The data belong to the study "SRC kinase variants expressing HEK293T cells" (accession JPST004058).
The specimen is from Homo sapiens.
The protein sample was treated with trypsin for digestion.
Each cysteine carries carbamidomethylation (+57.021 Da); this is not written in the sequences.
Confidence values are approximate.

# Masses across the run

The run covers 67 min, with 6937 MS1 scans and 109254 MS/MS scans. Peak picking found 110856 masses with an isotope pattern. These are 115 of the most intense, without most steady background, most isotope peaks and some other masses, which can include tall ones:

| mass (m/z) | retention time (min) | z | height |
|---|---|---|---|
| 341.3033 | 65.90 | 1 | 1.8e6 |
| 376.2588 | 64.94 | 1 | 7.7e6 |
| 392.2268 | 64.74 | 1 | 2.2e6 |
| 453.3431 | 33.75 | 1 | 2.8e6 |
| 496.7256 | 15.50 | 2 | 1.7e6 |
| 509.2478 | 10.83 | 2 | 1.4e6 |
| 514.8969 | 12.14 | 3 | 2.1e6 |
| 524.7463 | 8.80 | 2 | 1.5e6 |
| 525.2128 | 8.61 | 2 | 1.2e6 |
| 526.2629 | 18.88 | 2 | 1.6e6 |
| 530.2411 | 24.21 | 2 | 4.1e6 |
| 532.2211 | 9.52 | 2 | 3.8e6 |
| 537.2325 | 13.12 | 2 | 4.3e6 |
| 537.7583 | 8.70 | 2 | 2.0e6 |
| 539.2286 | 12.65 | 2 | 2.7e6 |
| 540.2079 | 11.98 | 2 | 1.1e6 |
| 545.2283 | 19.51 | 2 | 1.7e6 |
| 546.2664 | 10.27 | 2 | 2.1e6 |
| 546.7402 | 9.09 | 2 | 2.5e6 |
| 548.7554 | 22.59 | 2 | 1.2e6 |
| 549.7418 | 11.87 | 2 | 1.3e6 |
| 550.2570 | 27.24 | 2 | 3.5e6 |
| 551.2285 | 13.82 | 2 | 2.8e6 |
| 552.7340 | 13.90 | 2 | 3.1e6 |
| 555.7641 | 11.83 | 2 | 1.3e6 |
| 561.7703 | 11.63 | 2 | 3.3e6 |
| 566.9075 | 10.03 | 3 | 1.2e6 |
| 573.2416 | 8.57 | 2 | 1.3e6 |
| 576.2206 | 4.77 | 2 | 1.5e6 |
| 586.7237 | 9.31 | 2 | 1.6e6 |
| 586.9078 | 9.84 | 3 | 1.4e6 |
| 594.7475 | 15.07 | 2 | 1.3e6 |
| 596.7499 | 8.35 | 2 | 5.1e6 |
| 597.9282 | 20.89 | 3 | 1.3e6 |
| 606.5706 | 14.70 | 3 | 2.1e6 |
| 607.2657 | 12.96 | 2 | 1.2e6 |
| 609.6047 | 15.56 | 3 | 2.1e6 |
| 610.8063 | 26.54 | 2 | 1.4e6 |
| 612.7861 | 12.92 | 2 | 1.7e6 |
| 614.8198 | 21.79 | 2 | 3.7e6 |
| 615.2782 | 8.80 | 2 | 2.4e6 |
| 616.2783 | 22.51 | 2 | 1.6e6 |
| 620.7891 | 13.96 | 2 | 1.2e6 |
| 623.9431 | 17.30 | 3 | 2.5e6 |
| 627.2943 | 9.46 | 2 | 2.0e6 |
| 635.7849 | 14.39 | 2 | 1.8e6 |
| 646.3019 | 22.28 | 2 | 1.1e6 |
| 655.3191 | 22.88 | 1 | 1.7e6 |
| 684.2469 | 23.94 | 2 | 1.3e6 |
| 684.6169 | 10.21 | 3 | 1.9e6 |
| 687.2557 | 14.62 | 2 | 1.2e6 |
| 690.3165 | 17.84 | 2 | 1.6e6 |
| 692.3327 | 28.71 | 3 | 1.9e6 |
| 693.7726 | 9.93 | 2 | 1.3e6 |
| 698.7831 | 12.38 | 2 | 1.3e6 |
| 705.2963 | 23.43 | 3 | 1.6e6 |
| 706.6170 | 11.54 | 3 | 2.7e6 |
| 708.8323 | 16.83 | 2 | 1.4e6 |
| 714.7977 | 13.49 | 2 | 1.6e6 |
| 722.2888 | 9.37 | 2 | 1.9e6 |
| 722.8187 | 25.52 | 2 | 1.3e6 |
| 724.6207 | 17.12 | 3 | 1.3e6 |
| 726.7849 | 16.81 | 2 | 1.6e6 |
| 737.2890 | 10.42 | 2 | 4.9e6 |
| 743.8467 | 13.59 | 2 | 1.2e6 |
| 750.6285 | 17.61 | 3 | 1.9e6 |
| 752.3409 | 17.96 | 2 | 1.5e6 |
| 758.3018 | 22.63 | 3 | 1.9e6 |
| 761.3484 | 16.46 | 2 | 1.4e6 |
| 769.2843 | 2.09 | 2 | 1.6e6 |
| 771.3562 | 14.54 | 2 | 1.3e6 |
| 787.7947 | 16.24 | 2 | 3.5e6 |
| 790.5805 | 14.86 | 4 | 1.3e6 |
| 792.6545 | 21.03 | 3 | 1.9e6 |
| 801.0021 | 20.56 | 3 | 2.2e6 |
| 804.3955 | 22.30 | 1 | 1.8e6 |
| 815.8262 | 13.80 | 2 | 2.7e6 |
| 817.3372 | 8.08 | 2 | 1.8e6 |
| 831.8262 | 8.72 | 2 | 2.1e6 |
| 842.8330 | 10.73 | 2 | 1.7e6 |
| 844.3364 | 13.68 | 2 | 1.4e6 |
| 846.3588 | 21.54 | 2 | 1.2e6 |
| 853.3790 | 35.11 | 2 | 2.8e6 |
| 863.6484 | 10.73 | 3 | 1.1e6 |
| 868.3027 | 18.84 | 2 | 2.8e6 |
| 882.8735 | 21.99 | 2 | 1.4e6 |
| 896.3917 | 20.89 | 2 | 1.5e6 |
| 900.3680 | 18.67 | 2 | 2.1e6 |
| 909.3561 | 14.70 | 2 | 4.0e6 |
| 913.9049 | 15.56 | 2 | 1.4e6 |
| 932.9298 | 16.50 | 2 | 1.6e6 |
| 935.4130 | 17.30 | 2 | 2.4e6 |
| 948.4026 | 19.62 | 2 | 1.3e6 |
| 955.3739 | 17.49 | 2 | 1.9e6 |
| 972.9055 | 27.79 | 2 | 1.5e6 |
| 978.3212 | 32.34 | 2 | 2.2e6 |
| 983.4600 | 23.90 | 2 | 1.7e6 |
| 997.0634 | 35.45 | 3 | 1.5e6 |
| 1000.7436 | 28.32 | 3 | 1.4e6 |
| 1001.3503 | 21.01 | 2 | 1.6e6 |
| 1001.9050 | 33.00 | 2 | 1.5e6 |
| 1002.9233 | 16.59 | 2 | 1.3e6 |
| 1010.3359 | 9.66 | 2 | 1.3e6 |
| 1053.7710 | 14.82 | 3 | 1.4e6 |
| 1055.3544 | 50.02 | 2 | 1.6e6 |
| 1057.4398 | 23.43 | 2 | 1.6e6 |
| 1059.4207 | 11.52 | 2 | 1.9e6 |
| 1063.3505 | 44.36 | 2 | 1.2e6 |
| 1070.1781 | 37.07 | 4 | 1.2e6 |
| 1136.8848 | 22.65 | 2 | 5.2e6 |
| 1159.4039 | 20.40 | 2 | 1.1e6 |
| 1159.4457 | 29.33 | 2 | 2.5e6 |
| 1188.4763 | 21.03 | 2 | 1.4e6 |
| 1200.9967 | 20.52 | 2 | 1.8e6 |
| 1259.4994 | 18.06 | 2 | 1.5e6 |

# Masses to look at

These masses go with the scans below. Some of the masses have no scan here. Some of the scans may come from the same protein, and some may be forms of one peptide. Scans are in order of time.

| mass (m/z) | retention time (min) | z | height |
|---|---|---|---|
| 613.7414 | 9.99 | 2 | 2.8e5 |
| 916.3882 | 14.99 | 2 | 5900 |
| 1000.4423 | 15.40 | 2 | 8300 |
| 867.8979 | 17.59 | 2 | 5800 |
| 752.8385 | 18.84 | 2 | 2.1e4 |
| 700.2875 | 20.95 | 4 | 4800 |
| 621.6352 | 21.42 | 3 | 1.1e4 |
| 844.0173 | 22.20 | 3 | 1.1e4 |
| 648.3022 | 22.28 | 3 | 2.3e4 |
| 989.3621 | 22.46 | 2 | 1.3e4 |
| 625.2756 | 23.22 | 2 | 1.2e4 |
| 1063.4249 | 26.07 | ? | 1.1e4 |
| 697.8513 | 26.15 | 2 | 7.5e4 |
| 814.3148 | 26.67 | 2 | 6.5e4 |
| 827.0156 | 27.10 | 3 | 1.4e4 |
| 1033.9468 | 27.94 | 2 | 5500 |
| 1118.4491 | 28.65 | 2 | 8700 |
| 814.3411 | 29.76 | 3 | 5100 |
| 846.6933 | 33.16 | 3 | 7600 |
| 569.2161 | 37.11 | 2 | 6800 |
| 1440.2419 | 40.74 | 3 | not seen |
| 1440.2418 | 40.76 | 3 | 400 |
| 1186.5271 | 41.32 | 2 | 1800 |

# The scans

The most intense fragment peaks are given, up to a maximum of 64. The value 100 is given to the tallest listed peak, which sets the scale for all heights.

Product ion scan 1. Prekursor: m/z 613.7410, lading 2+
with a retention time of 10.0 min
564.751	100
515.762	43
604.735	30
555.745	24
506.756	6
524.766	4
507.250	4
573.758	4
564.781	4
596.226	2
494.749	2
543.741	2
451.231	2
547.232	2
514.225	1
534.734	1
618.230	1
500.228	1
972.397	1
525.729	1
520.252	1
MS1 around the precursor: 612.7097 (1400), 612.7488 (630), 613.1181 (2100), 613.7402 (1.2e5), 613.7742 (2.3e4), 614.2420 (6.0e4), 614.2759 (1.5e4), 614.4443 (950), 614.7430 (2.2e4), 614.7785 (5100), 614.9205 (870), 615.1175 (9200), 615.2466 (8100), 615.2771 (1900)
First choice: ERS(ph)RS(ph)FER, 90%
Protein: Cyclin-L1 (CCNL1, Q9UK58)
Labelled peaks: parent-H3PO4++ (564.751), parent-H2O++ (604.735), y3+ (451.231), y4+ (618.230), y7-H3PO4++ (500.228), y4-H3PO4+ (520.252)

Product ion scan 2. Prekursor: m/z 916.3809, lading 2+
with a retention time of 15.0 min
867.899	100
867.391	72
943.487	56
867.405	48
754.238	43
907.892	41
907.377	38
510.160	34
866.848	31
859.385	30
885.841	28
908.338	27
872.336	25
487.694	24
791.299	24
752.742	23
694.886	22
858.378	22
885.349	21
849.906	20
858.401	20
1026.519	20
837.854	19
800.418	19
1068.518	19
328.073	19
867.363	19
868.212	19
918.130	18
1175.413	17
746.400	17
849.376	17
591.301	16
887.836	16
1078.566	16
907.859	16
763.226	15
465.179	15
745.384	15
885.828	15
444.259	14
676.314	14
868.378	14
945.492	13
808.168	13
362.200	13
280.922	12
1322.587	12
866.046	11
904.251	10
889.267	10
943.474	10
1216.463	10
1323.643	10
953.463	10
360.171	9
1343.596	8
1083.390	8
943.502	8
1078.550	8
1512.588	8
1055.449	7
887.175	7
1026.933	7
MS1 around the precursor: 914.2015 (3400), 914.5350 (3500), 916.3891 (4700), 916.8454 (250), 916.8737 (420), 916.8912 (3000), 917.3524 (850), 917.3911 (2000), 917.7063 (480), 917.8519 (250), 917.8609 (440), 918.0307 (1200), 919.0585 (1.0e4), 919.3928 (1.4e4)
First choice: S(ph)PGSTPTT(ph)PTSSQAPQK, 55% / SPGST(ph)PTT(ph)PTSSQAPQK, 10% / SPGS(ph)TPTT(ph)PTSSQAPQK, 10% / S(ph)PGSTPT(ph)TPTSSQAPQK, 5%
Protein: Nuclear pore complex protein Nup214 (NUP214, P35658)
Labelled peaks for the first candidate: parent-H3PO4++ iso1 (867.899), parent-H3PO4++ (867.391), y9+ (943.487), parent-H2O++ (907.377), b5+ (510.160), b8-H3PO4+ (791.299), y10-H3PO4+ (1026.519), parent-NH3++ (907.859), y7+ (745.384), y12+ (1322.587), b8+ (889.267)

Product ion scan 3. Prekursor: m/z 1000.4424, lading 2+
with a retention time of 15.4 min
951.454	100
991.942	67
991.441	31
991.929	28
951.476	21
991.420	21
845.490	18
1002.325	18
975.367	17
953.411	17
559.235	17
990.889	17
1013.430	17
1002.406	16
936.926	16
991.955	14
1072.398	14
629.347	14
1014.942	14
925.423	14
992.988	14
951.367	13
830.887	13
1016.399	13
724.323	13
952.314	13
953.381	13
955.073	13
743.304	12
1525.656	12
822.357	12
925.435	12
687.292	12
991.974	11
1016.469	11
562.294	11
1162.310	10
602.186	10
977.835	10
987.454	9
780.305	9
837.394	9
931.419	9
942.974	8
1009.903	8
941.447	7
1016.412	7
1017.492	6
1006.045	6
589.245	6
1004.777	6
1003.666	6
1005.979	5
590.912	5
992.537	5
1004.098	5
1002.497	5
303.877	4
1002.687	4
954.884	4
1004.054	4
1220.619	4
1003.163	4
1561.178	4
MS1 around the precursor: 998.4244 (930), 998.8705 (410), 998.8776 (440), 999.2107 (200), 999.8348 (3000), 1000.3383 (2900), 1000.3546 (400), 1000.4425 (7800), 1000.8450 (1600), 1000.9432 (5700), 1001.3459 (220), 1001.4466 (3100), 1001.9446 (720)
First choice: EINSDQATQGNIS(ph)SDRGK, 80% / EINSDQATQGNISS(ph)DRGK, 5%
Protein: Sister chromatid cohesion protein PDS5 homolog A (PDS5A, Q29RF7)
Labelled peaks for the first candidate: parent-H3PO4++ (951.454), parent-H2O++ iso1 (991.942), parent-H2O++ (991.441), parent-NH3++ (991.929), b5+ (559.235), y9+ (1013.430), y15++ (822.357), b6+ (687.292), y5+ (562.294), b9+ (987.454)

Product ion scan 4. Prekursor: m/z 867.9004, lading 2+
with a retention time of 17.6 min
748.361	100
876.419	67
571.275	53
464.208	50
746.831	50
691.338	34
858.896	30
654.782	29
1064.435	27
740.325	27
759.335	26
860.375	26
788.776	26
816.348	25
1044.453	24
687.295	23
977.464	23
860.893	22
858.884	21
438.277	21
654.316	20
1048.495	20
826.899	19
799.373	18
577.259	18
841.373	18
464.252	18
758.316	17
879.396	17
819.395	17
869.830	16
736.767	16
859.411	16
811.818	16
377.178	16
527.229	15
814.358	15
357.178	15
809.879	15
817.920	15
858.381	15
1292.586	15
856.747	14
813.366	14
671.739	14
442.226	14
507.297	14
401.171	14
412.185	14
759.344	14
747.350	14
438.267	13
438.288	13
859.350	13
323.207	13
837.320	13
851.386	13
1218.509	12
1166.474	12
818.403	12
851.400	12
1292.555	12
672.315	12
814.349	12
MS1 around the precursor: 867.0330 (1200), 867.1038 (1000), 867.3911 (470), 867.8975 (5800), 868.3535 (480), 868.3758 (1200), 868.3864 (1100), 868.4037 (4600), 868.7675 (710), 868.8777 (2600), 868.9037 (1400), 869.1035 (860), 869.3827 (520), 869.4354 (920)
First choice: EINSDQATQGNISSDR, 99%
Protein: Sister chromatid cohesion protein PDS5 homolog A (PDS5A, Q29RF7)
Labelled peaks: y7+ (748.361), y8+ (876.419), y4+ (464.208), y14++ (746.831), y6+ (691.338), parent-H2O++ (858.896), b7-H2O+ (740.325), b10+ (1044.453), b6+ (687.295), y9+ (977.464), y10+ (1048.495), b8-H2O+ (841.373), y3+ (377.178), b3+ (357.178)

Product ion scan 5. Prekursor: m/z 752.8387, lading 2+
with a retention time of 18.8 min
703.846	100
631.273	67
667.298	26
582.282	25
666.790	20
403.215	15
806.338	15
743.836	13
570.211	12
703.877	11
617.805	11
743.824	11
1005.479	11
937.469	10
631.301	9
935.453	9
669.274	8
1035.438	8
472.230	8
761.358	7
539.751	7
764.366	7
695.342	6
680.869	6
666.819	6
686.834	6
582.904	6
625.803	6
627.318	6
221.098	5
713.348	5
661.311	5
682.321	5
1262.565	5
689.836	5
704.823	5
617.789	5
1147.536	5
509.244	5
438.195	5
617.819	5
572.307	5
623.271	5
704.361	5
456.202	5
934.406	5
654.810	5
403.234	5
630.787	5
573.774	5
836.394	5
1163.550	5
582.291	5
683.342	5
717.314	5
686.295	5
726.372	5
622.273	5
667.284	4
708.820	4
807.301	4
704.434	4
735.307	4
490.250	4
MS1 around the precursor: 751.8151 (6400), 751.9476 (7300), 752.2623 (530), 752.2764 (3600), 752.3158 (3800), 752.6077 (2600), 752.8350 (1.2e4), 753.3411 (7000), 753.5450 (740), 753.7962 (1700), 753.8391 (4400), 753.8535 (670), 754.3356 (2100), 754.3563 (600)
First choice: ATAPQTQHVS(ph)PMR via the M+1 peak, 85%
Protein: Elongation factor 1-delta (EEF1D, P29692)
Labelled peaks: y3+ (403.215), y6+ (806.338), y4+ (570.211), parent-NH3++ (743.824), y8-H3PO4+ (937.469), y5+ (669.274), y8+ (1035.438), y4-H3PO4+ (472.230), y7+ (934.406), y10++ (630.787), y10-NH3++ (622.273)

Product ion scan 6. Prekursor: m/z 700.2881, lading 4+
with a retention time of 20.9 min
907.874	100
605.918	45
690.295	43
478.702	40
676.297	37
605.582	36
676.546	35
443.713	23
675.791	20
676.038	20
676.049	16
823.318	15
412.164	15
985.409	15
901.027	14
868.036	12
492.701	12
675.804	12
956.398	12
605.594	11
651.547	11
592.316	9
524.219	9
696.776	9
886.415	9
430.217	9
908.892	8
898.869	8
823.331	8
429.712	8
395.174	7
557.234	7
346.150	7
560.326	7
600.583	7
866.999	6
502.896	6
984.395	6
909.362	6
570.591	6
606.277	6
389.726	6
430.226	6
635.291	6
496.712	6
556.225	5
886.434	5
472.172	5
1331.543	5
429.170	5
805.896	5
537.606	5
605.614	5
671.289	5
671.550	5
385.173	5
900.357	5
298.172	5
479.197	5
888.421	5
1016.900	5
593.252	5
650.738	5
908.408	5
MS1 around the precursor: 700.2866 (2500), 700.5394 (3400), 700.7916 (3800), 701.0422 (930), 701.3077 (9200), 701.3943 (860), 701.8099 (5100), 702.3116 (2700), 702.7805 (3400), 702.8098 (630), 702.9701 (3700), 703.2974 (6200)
First choice: VTRS(ph)PS(ph)PVPQEEHSDPEMTEEEK, 75% / VT(ph)RSPS(ph)PVPQEEHSDPEMTEEEK, 10%
Protein: Arginine/serine-rich protein PNISR (PNISR, Q8TF01)
Labelled peaks for the first candidate: y15++ (907.874), y15+++ iso1 (605.918), b6-H3PO4+ (690.295), y15+++ (605.582), b8-H3PO4++ (443.713), parent-H3PO4++++ (675.791), parent-H3PO4++++ iso1 (676.038), b8++ (492.701), a8+ (956.398), b4+ (524.219), b8-H3PO4+ (886.415), y15-H2O++ (898.869), b8+ (984.395), y5+ (635.291), y8++ (496.712), y11+ (1331.543), y22+++ (900.357), b17++ (1016.900)

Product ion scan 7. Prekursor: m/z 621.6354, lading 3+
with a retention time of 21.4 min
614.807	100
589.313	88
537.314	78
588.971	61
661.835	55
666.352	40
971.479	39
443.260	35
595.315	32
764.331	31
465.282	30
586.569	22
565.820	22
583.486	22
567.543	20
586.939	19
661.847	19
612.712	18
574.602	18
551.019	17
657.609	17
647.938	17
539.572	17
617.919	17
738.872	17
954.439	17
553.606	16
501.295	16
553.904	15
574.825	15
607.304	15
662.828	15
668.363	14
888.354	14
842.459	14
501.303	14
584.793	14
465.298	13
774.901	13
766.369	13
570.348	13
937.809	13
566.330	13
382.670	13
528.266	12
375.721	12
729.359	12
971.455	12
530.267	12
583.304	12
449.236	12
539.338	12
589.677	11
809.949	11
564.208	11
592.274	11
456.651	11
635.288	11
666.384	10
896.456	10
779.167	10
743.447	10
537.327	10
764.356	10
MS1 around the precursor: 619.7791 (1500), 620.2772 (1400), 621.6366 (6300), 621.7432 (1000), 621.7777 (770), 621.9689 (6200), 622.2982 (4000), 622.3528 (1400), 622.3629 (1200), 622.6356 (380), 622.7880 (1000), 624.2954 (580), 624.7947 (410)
First choice: S(ph)PRITPPAAKPGS(ph)PQAK, 65% / SPRIT(ph)PPAAKPGS(ph)PQAK, 25%
Protein: Nuclear pore complex protein Nup214 (NUP214, P35658)
Labelled peaks for the first candidate: y12++ (614.807), b5-H3PO4+ (537.314), parent-H3PO4+++ (588.971), b13-H3PO4++ (661.835), y7-H3PO4+ (666.352), y4+ (443.260), y7+ (764.331), internal PPAAK (465.282), y12-H3PO4++ (565.820), b9-NH3+ (954.439), b10-H3PO4++ (501.295), y7++ (382.670), b5+ (635.288)

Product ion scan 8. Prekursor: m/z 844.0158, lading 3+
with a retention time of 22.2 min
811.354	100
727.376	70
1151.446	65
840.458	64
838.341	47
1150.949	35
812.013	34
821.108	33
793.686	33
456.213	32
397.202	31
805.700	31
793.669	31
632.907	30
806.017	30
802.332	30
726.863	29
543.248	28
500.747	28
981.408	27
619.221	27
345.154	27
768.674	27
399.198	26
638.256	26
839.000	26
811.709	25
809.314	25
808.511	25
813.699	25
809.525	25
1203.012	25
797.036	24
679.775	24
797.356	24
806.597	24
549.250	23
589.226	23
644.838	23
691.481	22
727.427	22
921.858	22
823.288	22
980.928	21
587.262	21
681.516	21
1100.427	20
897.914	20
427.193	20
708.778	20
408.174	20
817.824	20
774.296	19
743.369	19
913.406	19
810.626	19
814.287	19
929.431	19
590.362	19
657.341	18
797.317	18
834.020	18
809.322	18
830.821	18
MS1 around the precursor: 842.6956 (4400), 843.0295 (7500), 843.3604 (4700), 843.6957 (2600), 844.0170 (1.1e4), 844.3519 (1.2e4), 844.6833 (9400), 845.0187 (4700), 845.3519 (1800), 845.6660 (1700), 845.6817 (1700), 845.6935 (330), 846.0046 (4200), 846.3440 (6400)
First choice: TKTEEDETS(ph)EDANCLALSGHDK, 50% / TKTEEDET(ph)SEDANCLALSGHDK, 15% / TKT(ph)EEDETSEDANCLALSGHDK, 15% / T(ph)KTEEDETSEDANCLALSGHDK, 10%
Protein: Poly(A) polymerase alpha (PAPOLA, P51003)
Labelled peaks for the first candidate: parent-H3PO4+++ (811.354), y7+ (727.376), y20++ iso1 (1151.446), y8+ (840.458), parent-NH3+++ (838.341), y20++ (1150.949), y4+ (456.213), y5+ (543.248), y9++ (500.747), y3+ (399.198), y10-NH3++ (549.250), y19++ (1100.427), b7-H2O++ (408.174)

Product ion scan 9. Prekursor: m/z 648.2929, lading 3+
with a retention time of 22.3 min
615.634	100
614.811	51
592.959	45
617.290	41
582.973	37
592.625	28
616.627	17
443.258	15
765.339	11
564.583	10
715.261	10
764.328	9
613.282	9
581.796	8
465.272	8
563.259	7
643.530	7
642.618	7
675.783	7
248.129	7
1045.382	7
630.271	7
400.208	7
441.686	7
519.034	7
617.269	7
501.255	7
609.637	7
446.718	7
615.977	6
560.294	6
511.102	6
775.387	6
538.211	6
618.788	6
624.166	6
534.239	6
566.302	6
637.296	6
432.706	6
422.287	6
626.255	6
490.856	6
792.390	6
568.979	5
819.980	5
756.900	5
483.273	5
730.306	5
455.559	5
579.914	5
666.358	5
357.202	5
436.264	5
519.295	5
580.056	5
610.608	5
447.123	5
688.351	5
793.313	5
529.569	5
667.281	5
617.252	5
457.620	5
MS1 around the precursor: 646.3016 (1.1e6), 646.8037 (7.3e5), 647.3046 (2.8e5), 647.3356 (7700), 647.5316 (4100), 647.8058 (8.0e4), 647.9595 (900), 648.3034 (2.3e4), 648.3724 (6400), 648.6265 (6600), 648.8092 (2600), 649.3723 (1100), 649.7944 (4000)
First choice: S(ph)PRIT(ph)PPAAKPGS(ph)PQAK, 50%
Protein: Nuclear pore complex protein Nup214 (NUP214, P35658), if the peptide is right
Labelled peaks: parent-H3PO4+++ (615.634), y12++ (614.811), y16+++ iso1 (592.959), b5-H3PO4+ (617.290), y16+++ (592.625), y4+ (443.258), b5+ (715.261), y7+ (764.328), parent-NH3+++ (642.618), b11-NH3++ (630.271), y8++ (446.718), b4+ (534.239), y7-H3PO4+ (666.358), b4-H3PO4+ (436.264), y6+ (667.281)

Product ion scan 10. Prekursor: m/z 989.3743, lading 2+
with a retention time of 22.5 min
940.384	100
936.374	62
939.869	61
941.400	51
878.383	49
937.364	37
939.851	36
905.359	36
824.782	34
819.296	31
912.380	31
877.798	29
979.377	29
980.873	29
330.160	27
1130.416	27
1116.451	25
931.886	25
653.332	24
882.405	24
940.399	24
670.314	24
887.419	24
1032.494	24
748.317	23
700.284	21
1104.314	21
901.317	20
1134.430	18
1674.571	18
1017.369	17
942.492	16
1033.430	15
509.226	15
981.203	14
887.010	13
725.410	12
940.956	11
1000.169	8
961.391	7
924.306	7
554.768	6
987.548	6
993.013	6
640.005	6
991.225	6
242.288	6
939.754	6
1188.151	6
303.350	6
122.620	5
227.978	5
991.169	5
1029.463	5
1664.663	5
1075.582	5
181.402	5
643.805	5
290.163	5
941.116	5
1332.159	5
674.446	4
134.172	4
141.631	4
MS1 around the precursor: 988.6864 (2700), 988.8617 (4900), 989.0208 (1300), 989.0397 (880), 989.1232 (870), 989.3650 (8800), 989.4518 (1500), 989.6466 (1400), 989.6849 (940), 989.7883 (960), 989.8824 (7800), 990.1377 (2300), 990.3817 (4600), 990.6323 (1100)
First choice: AHLGS(ph)SDNVATMS(ph)NEER, 25% / AHLGS(ph)SDNVAT(ph)MSNEER, 15% / AHLGSS(ph)DNVATMS(ph)NEER, 10% / AHLGSS(ph)DNVAT(ph)MSNEER, 10%
Protein: Soluble lamin-associated protein of 75 kDa (FAM169A, Q9Y6X4), if the peptide is right
Labelled peaks for the first candidate: parent-H3PO4++ (940.384), parent-NH3++ (980.873), y9+ (1116.451), b15+ (1674.571), y8+ (1017.369), b9+ (961.391)

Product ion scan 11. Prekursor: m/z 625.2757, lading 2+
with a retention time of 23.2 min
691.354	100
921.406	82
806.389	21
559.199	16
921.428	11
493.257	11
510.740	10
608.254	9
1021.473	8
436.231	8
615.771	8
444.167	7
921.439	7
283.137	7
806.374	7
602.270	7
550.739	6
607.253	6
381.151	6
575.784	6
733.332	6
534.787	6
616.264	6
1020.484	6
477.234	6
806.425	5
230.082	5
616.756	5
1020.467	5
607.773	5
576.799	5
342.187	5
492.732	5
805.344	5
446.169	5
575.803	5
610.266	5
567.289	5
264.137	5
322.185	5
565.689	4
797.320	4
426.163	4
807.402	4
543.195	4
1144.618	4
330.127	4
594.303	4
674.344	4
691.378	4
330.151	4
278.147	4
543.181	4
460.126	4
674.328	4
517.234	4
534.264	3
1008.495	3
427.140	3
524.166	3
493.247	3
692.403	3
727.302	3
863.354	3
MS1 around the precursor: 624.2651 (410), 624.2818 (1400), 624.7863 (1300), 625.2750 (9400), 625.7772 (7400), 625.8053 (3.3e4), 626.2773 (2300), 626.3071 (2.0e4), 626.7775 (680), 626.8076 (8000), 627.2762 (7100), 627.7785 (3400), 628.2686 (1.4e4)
First choice: DNVDDPTGNFR, 99%
Protein: Vesicular integral-membrane protein VIP36 (LMAN2, Q12907)
Labelled peaks: y6+ (691.354), y8+ (921.406), b5+ (559.199), y9++ (510.740), y3+ (436.231), b4+ (444.167), y7+ (806.374), parent-H2O++ (616.264), parent-NH3++ (616.756), y9+ (1020.467), y2+ (322.185), b4-H2O+ (426.163), internal VDD (330.127), y5+ (594.303), y6-NH3+ (674.328), b4-NH3+ (427.140), y4+ (493.247)

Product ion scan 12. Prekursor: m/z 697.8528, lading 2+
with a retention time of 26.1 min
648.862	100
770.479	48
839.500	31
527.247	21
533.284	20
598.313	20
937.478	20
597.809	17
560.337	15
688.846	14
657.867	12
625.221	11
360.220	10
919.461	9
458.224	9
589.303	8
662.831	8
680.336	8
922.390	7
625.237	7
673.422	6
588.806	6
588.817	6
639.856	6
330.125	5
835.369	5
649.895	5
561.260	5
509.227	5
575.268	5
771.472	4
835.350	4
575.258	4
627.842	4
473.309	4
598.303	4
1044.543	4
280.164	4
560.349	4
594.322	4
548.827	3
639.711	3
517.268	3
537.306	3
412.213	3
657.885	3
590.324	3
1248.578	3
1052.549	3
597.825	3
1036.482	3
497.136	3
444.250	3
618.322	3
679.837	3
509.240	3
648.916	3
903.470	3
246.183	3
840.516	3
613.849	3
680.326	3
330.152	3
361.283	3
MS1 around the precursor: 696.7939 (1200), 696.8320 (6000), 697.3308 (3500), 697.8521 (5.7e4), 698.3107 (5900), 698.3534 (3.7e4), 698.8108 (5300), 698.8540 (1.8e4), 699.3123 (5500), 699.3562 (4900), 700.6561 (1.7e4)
First choice: AEEKS(ph)PISINVK, 99%
Protein: Cyclin-L1 (CCNL1, Q9UK58)
Labelled peaks: parent-H3PO4++ (648.862), y7+ (770.479), y8-H3PO4+ (839.500), b5-H3PO4+ (527.247), y9++ (533.284), y10++ iso1 (598.313), y8+ (937.478), y10++ (597.809), y5+ (560.337), parent-H2O++ (688.846), b5+ (625.221), y3+ (360.220), y8-H2O+ (919.461), b4+ (458.224), y10-NH3++ (589.303), b8+ (922.390), y6+ (673.422), y10-H2O++ (588.806), b3+ (330.125), b7+ (835.369), b10++ (575.258), y4+ (473.309), y10-H3PO4++ (548.827), b11+ (1248.578), b9-H2O++ (509.240), y2+ (246.183)

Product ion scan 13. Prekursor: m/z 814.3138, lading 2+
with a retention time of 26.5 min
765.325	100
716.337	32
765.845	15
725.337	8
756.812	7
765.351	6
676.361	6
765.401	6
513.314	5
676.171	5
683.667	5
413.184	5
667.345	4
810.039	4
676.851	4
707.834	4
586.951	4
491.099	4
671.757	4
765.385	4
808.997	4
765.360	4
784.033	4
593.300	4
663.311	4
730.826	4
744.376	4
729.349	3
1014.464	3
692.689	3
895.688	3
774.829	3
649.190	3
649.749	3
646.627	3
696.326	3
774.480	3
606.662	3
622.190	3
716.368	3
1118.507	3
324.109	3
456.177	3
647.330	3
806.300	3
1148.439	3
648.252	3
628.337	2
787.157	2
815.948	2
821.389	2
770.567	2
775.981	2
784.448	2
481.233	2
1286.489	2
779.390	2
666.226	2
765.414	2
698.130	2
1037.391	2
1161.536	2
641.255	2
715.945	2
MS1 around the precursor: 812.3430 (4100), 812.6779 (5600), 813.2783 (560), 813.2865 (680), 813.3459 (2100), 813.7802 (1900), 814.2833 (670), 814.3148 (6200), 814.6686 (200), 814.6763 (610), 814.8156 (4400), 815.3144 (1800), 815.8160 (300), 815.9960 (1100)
First choice: S(ph)RS(ph)WS(ph)RDLQPR, 55%
Protein: Serine/Arginine-related protein 53 (RSRC1, Q96IZ7), if the peptide is right
Labelled peaks: parent-H3PO4++ (765.325), y4+ (513.314), b3+ (491.099), y10++ (730.826), b2+ (324.109), y5+ (628.337), y6+ (784.448), y9-H2O+ (1286.489)

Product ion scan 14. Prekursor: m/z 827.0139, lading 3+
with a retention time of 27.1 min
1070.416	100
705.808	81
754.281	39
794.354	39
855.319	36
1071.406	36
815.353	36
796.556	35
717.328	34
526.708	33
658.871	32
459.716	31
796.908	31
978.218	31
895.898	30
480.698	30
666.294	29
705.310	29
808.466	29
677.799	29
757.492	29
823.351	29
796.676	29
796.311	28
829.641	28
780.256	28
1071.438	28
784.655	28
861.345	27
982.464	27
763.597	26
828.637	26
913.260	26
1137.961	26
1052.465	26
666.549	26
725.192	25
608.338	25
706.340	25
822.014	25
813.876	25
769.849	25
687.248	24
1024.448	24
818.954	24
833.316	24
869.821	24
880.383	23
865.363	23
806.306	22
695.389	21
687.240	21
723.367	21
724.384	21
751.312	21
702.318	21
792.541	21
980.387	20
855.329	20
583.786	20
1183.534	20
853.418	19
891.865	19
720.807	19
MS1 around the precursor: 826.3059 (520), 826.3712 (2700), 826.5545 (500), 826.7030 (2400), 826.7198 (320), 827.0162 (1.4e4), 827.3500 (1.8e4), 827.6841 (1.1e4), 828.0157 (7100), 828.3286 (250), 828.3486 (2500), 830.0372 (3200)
First choice: SRSES(ph)DLSQPESDEEGYALSGR, 25% / S(ph)RSESDLSQPESDEEGYALSGR, 20% / SRS(ph)ESDLSQPESDEEGYALSGR, 15%
Protein: Probable E3 ubiquitin-protein ligase HERC1 (HERC1, Q15751), if the peptide is right
Labelled peaks for the first candidate: b9+ (1070.416), parent-H3PO4+++ (794.354), b9-H2O++ (526.708), y13++ (705.310), y7-NH3+ (706.340), b15-H2O++ (869.821), y7+ (723.367), b7+ (855.329), y11+ (1183.534)

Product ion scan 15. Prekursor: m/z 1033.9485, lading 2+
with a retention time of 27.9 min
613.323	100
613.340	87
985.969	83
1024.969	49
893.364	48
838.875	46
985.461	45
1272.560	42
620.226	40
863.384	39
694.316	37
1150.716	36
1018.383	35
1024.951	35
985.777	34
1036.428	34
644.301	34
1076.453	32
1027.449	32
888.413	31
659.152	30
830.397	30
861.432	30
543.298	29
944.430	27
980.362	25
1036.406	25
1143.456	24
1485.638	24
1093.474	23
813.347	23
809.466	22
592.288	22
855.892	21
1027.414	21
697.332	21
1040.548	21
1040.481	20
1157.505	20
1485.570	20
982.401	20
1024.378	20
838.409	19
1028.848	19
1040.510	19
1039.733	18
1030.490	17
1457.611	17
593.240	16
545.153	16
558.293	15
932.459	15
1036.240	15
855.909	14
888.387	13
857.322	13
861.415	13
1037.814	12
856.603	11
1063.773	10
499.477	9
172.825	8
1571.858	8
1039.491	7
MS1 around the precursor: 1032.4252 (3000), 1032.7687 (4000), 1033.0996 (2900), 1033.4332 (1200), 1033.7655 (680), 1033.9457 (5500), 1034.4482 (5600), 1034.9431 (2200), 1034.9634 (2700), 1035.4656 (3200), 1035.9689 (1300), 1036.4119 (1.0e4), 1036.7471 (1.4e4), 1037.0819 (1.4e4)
First choice: TMIVHDDVES(ph)EPAMTPSK, 30% / TMIVHDDVESEPAMTPS(ph)K, 20% / TMIVHDDVESEPAMT(ph)PSK, 10%
Protein: Mitogen-activated protein kinase kinase kinase kinase 4 (MAP4K4, O95819), if the peptide is right
Labelled peaks for the first candidate: y12-H3PO4+ (1272.560), y13-H3PO4++ (694.316), parent-H2O++ (1024.951), y9+ (1027.414), b6+ (697.332), b9+ (1040.481), y13+ (1485.570)

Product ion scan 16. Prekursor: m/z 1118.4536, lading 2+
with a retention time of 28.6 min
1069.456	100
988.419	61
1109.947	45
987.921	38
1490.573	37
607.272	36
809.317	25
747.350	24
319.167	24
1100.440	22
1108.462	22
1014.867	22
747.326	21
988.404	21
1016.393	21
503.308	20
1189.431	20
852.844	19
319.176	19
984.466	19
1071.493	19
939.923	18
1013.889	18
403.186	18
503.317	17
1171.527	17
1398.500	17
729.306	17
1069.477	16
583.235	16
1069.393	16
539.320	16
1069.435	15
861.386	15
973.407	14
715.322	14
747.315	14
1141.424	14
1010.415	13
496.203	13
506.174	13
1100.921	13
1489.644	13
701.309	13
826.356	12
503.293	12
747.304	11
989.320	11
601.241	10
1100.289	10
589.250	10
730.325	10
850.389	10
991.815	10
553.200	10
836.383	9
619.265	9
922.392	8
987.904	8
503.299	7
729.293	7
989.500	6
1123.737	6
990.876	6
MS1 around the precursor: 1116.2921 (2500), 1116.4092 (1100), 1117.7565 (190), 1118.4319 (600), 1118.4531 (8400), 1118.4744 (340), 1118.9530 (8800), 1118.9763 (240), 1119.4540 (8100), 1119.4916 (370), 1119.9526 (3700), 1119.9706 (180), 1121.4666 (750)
First choice: SESDLSQPES(ph)DEEGYALSGR, 70% / SESDLSQPESDEEGY(ph)ALSGR, 15% / SESDLSQPESDEEGYALS(ph)GR, 5%
Protein: Probable E3 ubiquitin-protein ligase HERC1 (HERC1, Q15751)
Labelled peaks for the first candidate: parent-H3PO4++ (1069.456), parent-NH3++ (1109.947), y14++ (809.317), y15++ (852.844), y3+ (319.176), b7-H2O+ (729.306), b9+ (973.407), b7+ (747.315), y18++ (1010.415), b8-H2O+ (826.356), y5+ (503.293), b6-H2O+ (601.241), b6+ (619.265)

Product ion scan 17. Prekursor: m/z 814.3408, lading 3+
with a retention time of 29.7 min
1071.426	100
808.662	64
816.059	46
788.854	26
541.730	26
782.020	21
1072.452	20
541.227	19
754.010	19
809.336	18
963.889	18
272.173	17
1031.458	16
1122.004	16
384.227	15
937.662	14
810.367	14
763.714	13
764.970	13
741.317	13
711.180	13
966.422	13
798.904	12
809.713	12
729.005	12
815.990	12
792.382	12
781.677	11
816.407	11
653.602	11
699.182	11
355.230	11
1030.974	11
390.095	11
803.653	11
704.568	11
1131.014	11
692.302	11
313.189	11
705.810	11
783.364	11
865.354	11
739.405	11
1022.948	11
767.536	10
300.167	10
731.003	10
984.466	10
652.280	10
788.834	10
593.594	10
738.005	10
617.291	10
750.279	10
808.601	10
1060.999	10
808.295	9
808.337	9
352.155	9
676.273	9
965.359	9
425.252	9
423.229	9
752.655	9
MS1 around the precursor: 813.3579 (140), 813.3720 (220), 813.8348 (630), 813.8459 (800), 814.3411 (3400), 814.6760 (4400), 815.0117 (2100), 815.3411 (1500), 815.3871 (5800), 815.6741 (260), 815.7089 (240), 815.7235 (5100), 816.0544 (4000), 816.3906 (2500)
First choice: WISENQDSADVDPQEHS(ph)FTR, 80% / WISENQDSADVDPQEHSFT(ph)R, 5%
Protein: Probable E3 ubiquitin-protein ligase HERC1 (HERC1, Q15751)
Labelled peaks for the first candidate: y18++ (1071.426), parent-NH3+++ (808.662), y8++ (541.227), a2+ (272.173), b9+ (1031.458), y12++ (741.317), parent-H3PO4+++ (781.677), b2+ (300.167), parent-H2O+++ (808.337), y3+ (423.229)

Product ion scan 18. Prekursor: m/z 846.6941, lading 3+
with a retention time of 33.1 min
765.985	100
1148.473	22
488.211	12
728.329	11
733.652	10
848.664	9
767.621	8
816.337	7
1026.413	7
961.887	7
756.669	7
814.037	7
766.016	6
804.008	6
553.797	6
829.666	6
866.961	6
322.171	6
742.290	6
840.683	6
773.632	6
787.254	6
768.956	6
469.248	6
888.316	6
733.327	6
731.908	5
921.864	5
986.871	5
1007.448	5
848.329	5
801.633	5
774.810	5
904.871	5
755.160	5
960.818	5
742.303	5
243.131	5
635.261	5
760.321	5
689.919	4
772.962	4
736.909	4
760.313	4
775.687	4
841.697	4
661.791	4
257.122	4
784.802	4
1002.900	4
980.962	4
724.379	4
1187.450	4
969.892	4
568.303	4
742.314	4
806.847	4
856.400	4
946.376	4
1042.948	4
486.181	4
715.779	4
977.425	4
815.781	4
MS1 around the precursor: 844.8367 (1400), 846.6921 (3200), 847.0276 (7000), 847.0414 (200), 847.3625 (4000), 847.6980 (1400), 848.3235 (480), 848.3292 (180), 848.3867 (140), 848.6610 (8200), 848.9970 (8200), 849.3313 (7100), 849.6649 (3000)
First choice: EIPFNEDPNPNTHSS(ph)GPST(ph)PLK, 25% / EIPFNEDPNPNTHSS(ph)GPS(ph)TPLK, 15% / EIPFNEDPNPNTHSSGPS(ph)T(ph)PLK, 10%
Protein: C2 domain-containing protein 5 (C2CD5, Q86YS7), if the peptide is right
Labelled peaks for the first candidate: y20+++ (765.985), y20++ (1148.473), y18++ (1026.413), parent-H3PO4+++ (814.037), parent-H2O+++ (840.683), b4-H2O+ (469.248), y16++ (904.871), y8+ (946.376), y18-H3PO4++ (977.425)

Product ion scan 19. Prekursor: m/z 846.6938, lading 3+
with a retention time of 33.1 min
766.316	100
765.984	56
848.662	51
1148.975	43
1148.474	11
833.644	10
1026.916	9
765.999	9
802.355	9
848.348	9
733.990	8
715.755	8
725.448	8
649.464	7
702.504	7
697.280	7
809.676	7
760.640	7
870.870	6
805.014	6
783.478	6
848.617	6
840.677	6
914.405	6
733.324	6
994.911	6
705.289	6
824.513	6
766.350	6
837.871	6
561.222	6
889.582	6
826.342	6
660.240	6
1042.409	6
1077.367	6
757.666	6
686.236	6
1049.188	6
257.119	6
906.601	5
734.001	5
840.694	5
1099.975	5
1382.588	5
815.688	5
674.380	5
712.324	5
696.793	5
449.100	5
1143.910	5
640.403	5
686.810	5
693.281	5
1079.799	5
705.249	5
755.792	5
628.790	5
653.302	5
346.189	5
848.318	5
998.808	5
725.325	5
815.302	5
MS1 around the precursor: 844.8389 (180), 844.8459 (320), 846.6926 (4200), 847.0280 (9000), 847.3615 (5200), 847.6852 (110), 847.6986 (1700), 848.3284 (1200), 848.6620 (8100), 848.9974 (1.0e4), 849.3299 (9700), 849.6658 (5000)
First choice: EIPFNEDPNPNTHSS(ph)GPST(ph)PLK, 10% / EIPFNEDPNPNTHS(ph)S(ph)GPSTPLK, 10% / EIPFNEDPNPNTHS(ph)SGPST(ph)PLK, 10% / EIPFNEDPNPNTHSS(ph)GPS(ph)TPLK, 10%
Protein: C2 domain-containing protein 5 (C2CD5, Q86YS7), if the peptide is right
Labelled peaks for the first candidate: y20+++ iso1 (766.316), y20+++ (765.984), y20++ (1148.474), b19-H3PO4++ (1042.409), parent-H2O+++ (840.694), b6-H2O+ (712.324), y12++ (693.281)

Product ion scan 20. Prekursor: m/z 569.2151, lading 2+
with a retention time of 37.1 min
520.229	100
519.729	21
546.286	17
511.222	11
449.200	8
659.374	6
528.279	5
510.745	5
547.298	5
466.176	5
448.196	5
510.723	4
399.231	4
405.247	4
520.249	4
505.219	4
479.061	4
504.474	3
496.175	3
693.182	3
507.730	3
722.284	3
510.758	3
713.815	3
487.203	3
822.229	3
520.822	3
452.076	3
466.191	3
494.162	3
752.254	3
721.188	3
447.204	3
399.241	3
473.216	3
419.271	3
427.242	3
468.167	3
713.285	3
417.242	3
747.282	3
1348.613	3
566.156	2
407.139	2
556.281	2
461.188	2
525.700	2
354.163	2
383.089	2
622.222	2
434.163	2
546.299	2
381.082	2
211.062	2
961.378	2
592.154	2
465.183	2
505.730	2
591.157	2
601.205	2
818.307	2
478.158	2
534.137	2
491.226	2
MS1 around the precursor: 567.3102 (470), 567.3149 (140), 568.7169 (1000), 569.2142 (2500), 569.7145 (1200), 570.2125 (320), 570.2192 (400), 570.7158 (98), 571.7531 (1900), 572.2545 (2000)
First choice: RTS(ph)S(ph)EELR, 40% / RT(ph)SS(ph)EELR, 35% / RT(ph)S(ph)SEELR, 10%
Protein: SLAIN motif-containing protein 2 (SLAIN2, Q9P270)
Labelled peaks for the first candidate: parent-H3PO4++ (520.229), y4+ (546.286), y4-H2O+ (528.279), y3-H2O+ (399.231), b6-H3PO4+ (752.254), b5+ (721.188), y5+ (713.285), y3+ (417.242), b3-H2O+ (407.139), b4+ (592.154)

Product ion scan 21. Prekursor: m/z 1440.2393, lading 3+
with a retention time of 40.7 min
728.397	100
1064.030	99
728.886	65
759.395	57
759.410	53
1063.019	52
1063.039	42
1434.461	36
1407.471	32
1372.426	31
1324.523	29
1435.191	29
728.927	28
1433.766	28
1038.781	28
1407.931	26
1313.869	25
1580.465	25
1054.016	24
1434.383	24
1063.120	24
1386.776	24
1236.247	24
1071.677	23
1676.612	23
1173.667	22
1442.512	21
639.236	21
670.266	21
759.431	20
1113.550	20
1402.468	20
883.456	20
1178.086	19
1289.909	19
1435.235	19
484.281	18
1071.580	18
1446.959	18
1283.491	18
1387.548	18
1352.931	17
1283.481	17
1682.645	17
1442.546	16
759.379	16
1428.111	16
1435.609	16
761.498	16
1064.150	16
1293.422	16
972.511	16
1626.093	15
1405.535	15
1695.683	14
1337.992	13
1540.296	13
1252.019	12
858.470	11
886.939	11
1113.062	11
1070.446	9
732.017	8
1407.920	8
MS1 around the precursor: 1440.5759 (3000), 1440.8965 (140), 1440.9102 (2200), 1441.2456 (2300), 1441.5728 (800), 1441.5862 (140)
First choice: DETEYEYS(ph)GS(ph)EEEEEEVPEQEGEPSSIVNVPGESTLR, 15% / DET(ph)EYEYS(ph)GSEEEEEEVPEQEGEPSSIVNVPGESTLR, 10% / DET(ph)EYEYSGS(ph)EEEEEEVPEQEGEPSSIVNVPGESTLR, 10% / DETEY(ph)EY(ph)SGSEEEEEEVPEQEGEPSSIVNVPGESTLR, 5%
Protein: Mitogen-activated protein kinase kinase kinase kinase 4 (MAP4K4, O95819), if the peptide is right
Labelled peaks for the first candidate: y14++ (728.397), y7+ (759.395), y20++ (1063.019), y26++ (1435.191), y20-H2O++ (1054.016), y10+ (1071.580), y9+ (972.511), y8+ (858.470)

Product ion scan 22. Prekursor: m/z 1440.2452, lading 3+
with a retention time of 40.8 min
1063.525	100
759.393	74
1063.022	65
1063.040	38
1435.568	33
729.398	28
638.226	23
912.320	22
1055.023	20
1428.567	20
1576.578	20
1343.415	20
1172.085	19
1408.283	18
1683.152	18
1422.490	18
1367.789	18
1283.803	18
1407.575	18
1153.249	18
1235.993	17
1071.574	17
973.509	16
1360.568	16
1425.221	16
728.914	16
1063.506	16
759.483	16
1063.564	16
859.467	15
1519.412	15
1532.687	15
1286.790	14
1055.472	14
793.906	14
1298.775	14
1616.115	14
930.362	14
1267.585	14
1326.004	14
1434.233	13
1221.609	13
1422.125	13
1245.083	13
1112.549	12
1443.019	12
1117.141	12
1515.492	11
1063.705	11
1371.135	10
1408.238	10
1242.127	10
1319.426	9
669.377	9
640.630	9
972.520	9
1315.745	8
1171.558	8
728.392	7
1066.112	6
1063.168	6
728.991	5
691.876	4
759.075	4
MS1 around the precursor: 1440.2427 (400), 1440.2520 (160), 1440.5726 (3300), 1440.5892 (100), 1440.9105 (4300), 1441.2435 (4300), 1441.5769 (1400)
First choice: DETEYEYS(ph)GS(ph)EEEEEEVPEQEGEPSSIVNVPGESTLR, 40% / DET(ph)EYEYSGS(ph)EEEEEEVPEQEGEPSSIVNVPGESTLR, 5% / DET(ph)EYEYS(ph)GSEEEEEEVPEQEGEPSSIVNVPGESTLR, 5%
Protein: Mitogen-activated protein kinase kinase kinase kinase 4 (MAP4K4, O95819), if the peptide is right
Labelled peaks for the first candidate: y7+ (759.393), y20++ (1063.022), b5+ (638.226), b7-H2O+ (912.320), parent-H3PO4+++ (1407.575), y10+ (1071.574), parent-H2O+++ (1434.233), y21++ (1112.549), y9+ (972.520), y14++ (728.392)

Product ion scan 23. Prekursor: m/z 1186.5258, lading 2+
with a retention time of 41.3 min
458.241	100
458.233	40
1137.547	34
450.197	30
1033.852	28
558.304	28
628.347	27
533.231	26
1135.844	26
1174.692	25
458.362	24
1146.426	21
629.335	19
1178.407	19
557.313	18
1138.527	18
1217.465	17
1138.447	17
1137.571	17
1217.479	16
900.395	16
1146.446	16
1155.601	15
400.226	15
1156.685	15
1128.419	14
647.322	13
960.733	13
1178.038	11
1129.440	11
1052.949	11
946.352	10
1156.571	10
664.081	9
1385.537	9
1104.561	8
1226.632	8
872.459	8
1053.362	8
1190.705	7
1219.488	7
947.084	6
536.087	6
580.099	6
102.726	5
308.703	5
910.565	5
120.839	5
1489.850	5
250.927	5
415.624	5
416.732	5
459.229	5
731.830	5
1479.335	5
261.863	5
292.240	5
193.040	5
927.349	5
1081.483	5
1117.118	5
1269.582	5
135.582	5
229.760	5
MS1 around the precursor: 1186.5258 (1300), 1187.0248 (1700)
First choice: SAYQTIDS(ph)AEAPADPFAVPEGR, 70% / SAYQT(ph)IDSAEAPADPFAVPEGR, 15%
Protein: Type-1 angiotensin II receptor-associated protein (AGTRAP, Q6RW13)
Labelled peaks for the first candidate: y4+ (458.233), parent-H3PO4++ (1137.547), b4+ (450.197), y6+ (628.347), b5-H2O+ (533.231), b10+ (1146.426), y5+ (557.313), y11-H2O+ (1137.571), b11+ (1217.479), y11+ (1155.601), b10-H2O+ (1128.419), b8+ (946.352), b13+ (1385.537), y12+ (1226.632), y8+ (872.459)

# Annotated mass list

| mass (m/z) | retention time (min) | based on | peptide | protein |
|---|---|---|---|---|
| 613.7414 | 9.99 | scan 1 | ERS(ph)RS(ph)FER | CCNL1 |
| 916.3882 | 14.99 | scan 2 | S(ph)PGSTPTT(ph)PTSSQAPQK (site uncertain) | NUP214 |
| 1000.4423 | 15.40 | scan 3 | EINSDQATQGNIS(ph)SDRGK (site uncertain) | PDS5A |
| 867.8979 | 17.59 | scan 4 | EINSDQATQGNISSDR | PDS5A |
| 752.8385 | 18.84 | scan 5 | ATAPQTQHVS(ph)PMR via the M+1 peak | EEF1D |
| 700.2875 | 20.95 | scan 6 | VTRS(ph)PS(ph)PVPQEEHSDPEMTEEEK (site uncertain) | PNISR |
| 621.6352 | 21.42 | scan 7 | S(ph)PRITPPAAKPGS(ph)PQAK (site uncertain) | NUP214 |
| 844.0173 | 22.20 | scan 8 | TKTEEDETS(ph)EDANCLALSGHDK (site uncertain) | PAPOLA |
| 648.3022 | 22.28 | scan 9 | S(ph)PRIT(ph)PPAAKPGS(ph)PQAK (only a guess) | NUP214, if the peptide is right |
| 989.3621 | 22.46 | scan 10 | AHLGS(ph)SDNVATMS(ph)NEER (only a guess) | FAM169A, if the peptide is right |
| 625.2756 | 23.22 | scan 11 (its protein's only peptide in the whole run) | DNVDDPTGNFR | LMAN2 (rests on one peptide) |
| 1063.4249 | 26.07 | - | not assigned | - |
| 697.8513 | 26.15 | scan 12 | AEEKS(ph)PISINVK | CCNL1 |
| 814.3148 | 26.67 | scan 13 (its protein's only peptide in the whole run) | S(ph)RS(ph)WS(ph)RDLQPR (uncertain) | RSRC1, if the peptide is right (rests on one peptide) |
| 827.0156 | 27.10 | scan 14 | SRSES(ph)DLSQPESDEEGYALSGR (only a guess) | HERC1, if the peptide is right |
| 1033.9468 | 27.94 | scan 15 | TMIVHDDVES(ph)EPAMTPSK (only a guess) | MAP4K4, if the peptide is right |
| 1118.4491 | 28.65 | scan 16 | SESDLSQPES(ph)DEEGYALSGR (site uncertain) | HERC1 |
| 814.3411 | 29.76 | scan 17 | WISENQDSADVDPQEHS(ph)FTR (site uncertain) | HERC1 |
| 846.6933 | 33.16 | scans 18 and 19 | EIPFNEDPNPNTHSS(ph)GPST(ph)PLK (only a guess) | C2CD5, if the peptide is right |
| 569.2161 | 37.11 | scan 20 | RTS(ph)S(ph)EELR (site uncertain) | SLAIN2 |
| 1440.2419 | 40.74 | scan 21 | DETEYEYS(ph)GS(ph)EEEEEEVPEQEGEPSSIVNVPGESTLR (only a guess) | MAP4K4, if the peptide is right |
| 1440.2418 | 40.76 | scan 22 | DETEYEYS(ph)GS(ph)EEEEEEVPEQEGEPSSIVNVPGESTLR (only a guess) | MAP4K4, if the peptide is right |
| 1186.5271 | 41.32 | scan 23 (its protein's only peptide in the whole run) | SAYQTIDS(ph)AEAPADPFAVPEGR (site uncertain) | AGTRAP (rests on one peptide) |

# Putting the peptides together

- Scans 1 and 12: 2 peptides of Cyclin-L1 (CCNL1, Q9UK58). These scans cover residues 348-359 and 500-507 of its 526 residues.
- Scans 2 and 7: 2 peptides of Nuclear pore complex protein Nup214 (NUP214, P35658). These scans cover residues 430-446 and 666-682 of its 2090 residues. Scan 9 may belong here too.
- Scans 3 and 4: 2 peptides of Sister chromatid cohesion protein PDS5 homolog A (PDS5A, Q29RF7). These scans cover residues 1220-1237 of its 1337 residues.
- Scans 16 and 17: 2 peptides of Probable E3 ubiquitin-protein ligase HERC1 (HERC1, Q15751). These scans cover residues 1326-1345 and 1512-1531 of its 4861 residues. Scan 14 may belong here too.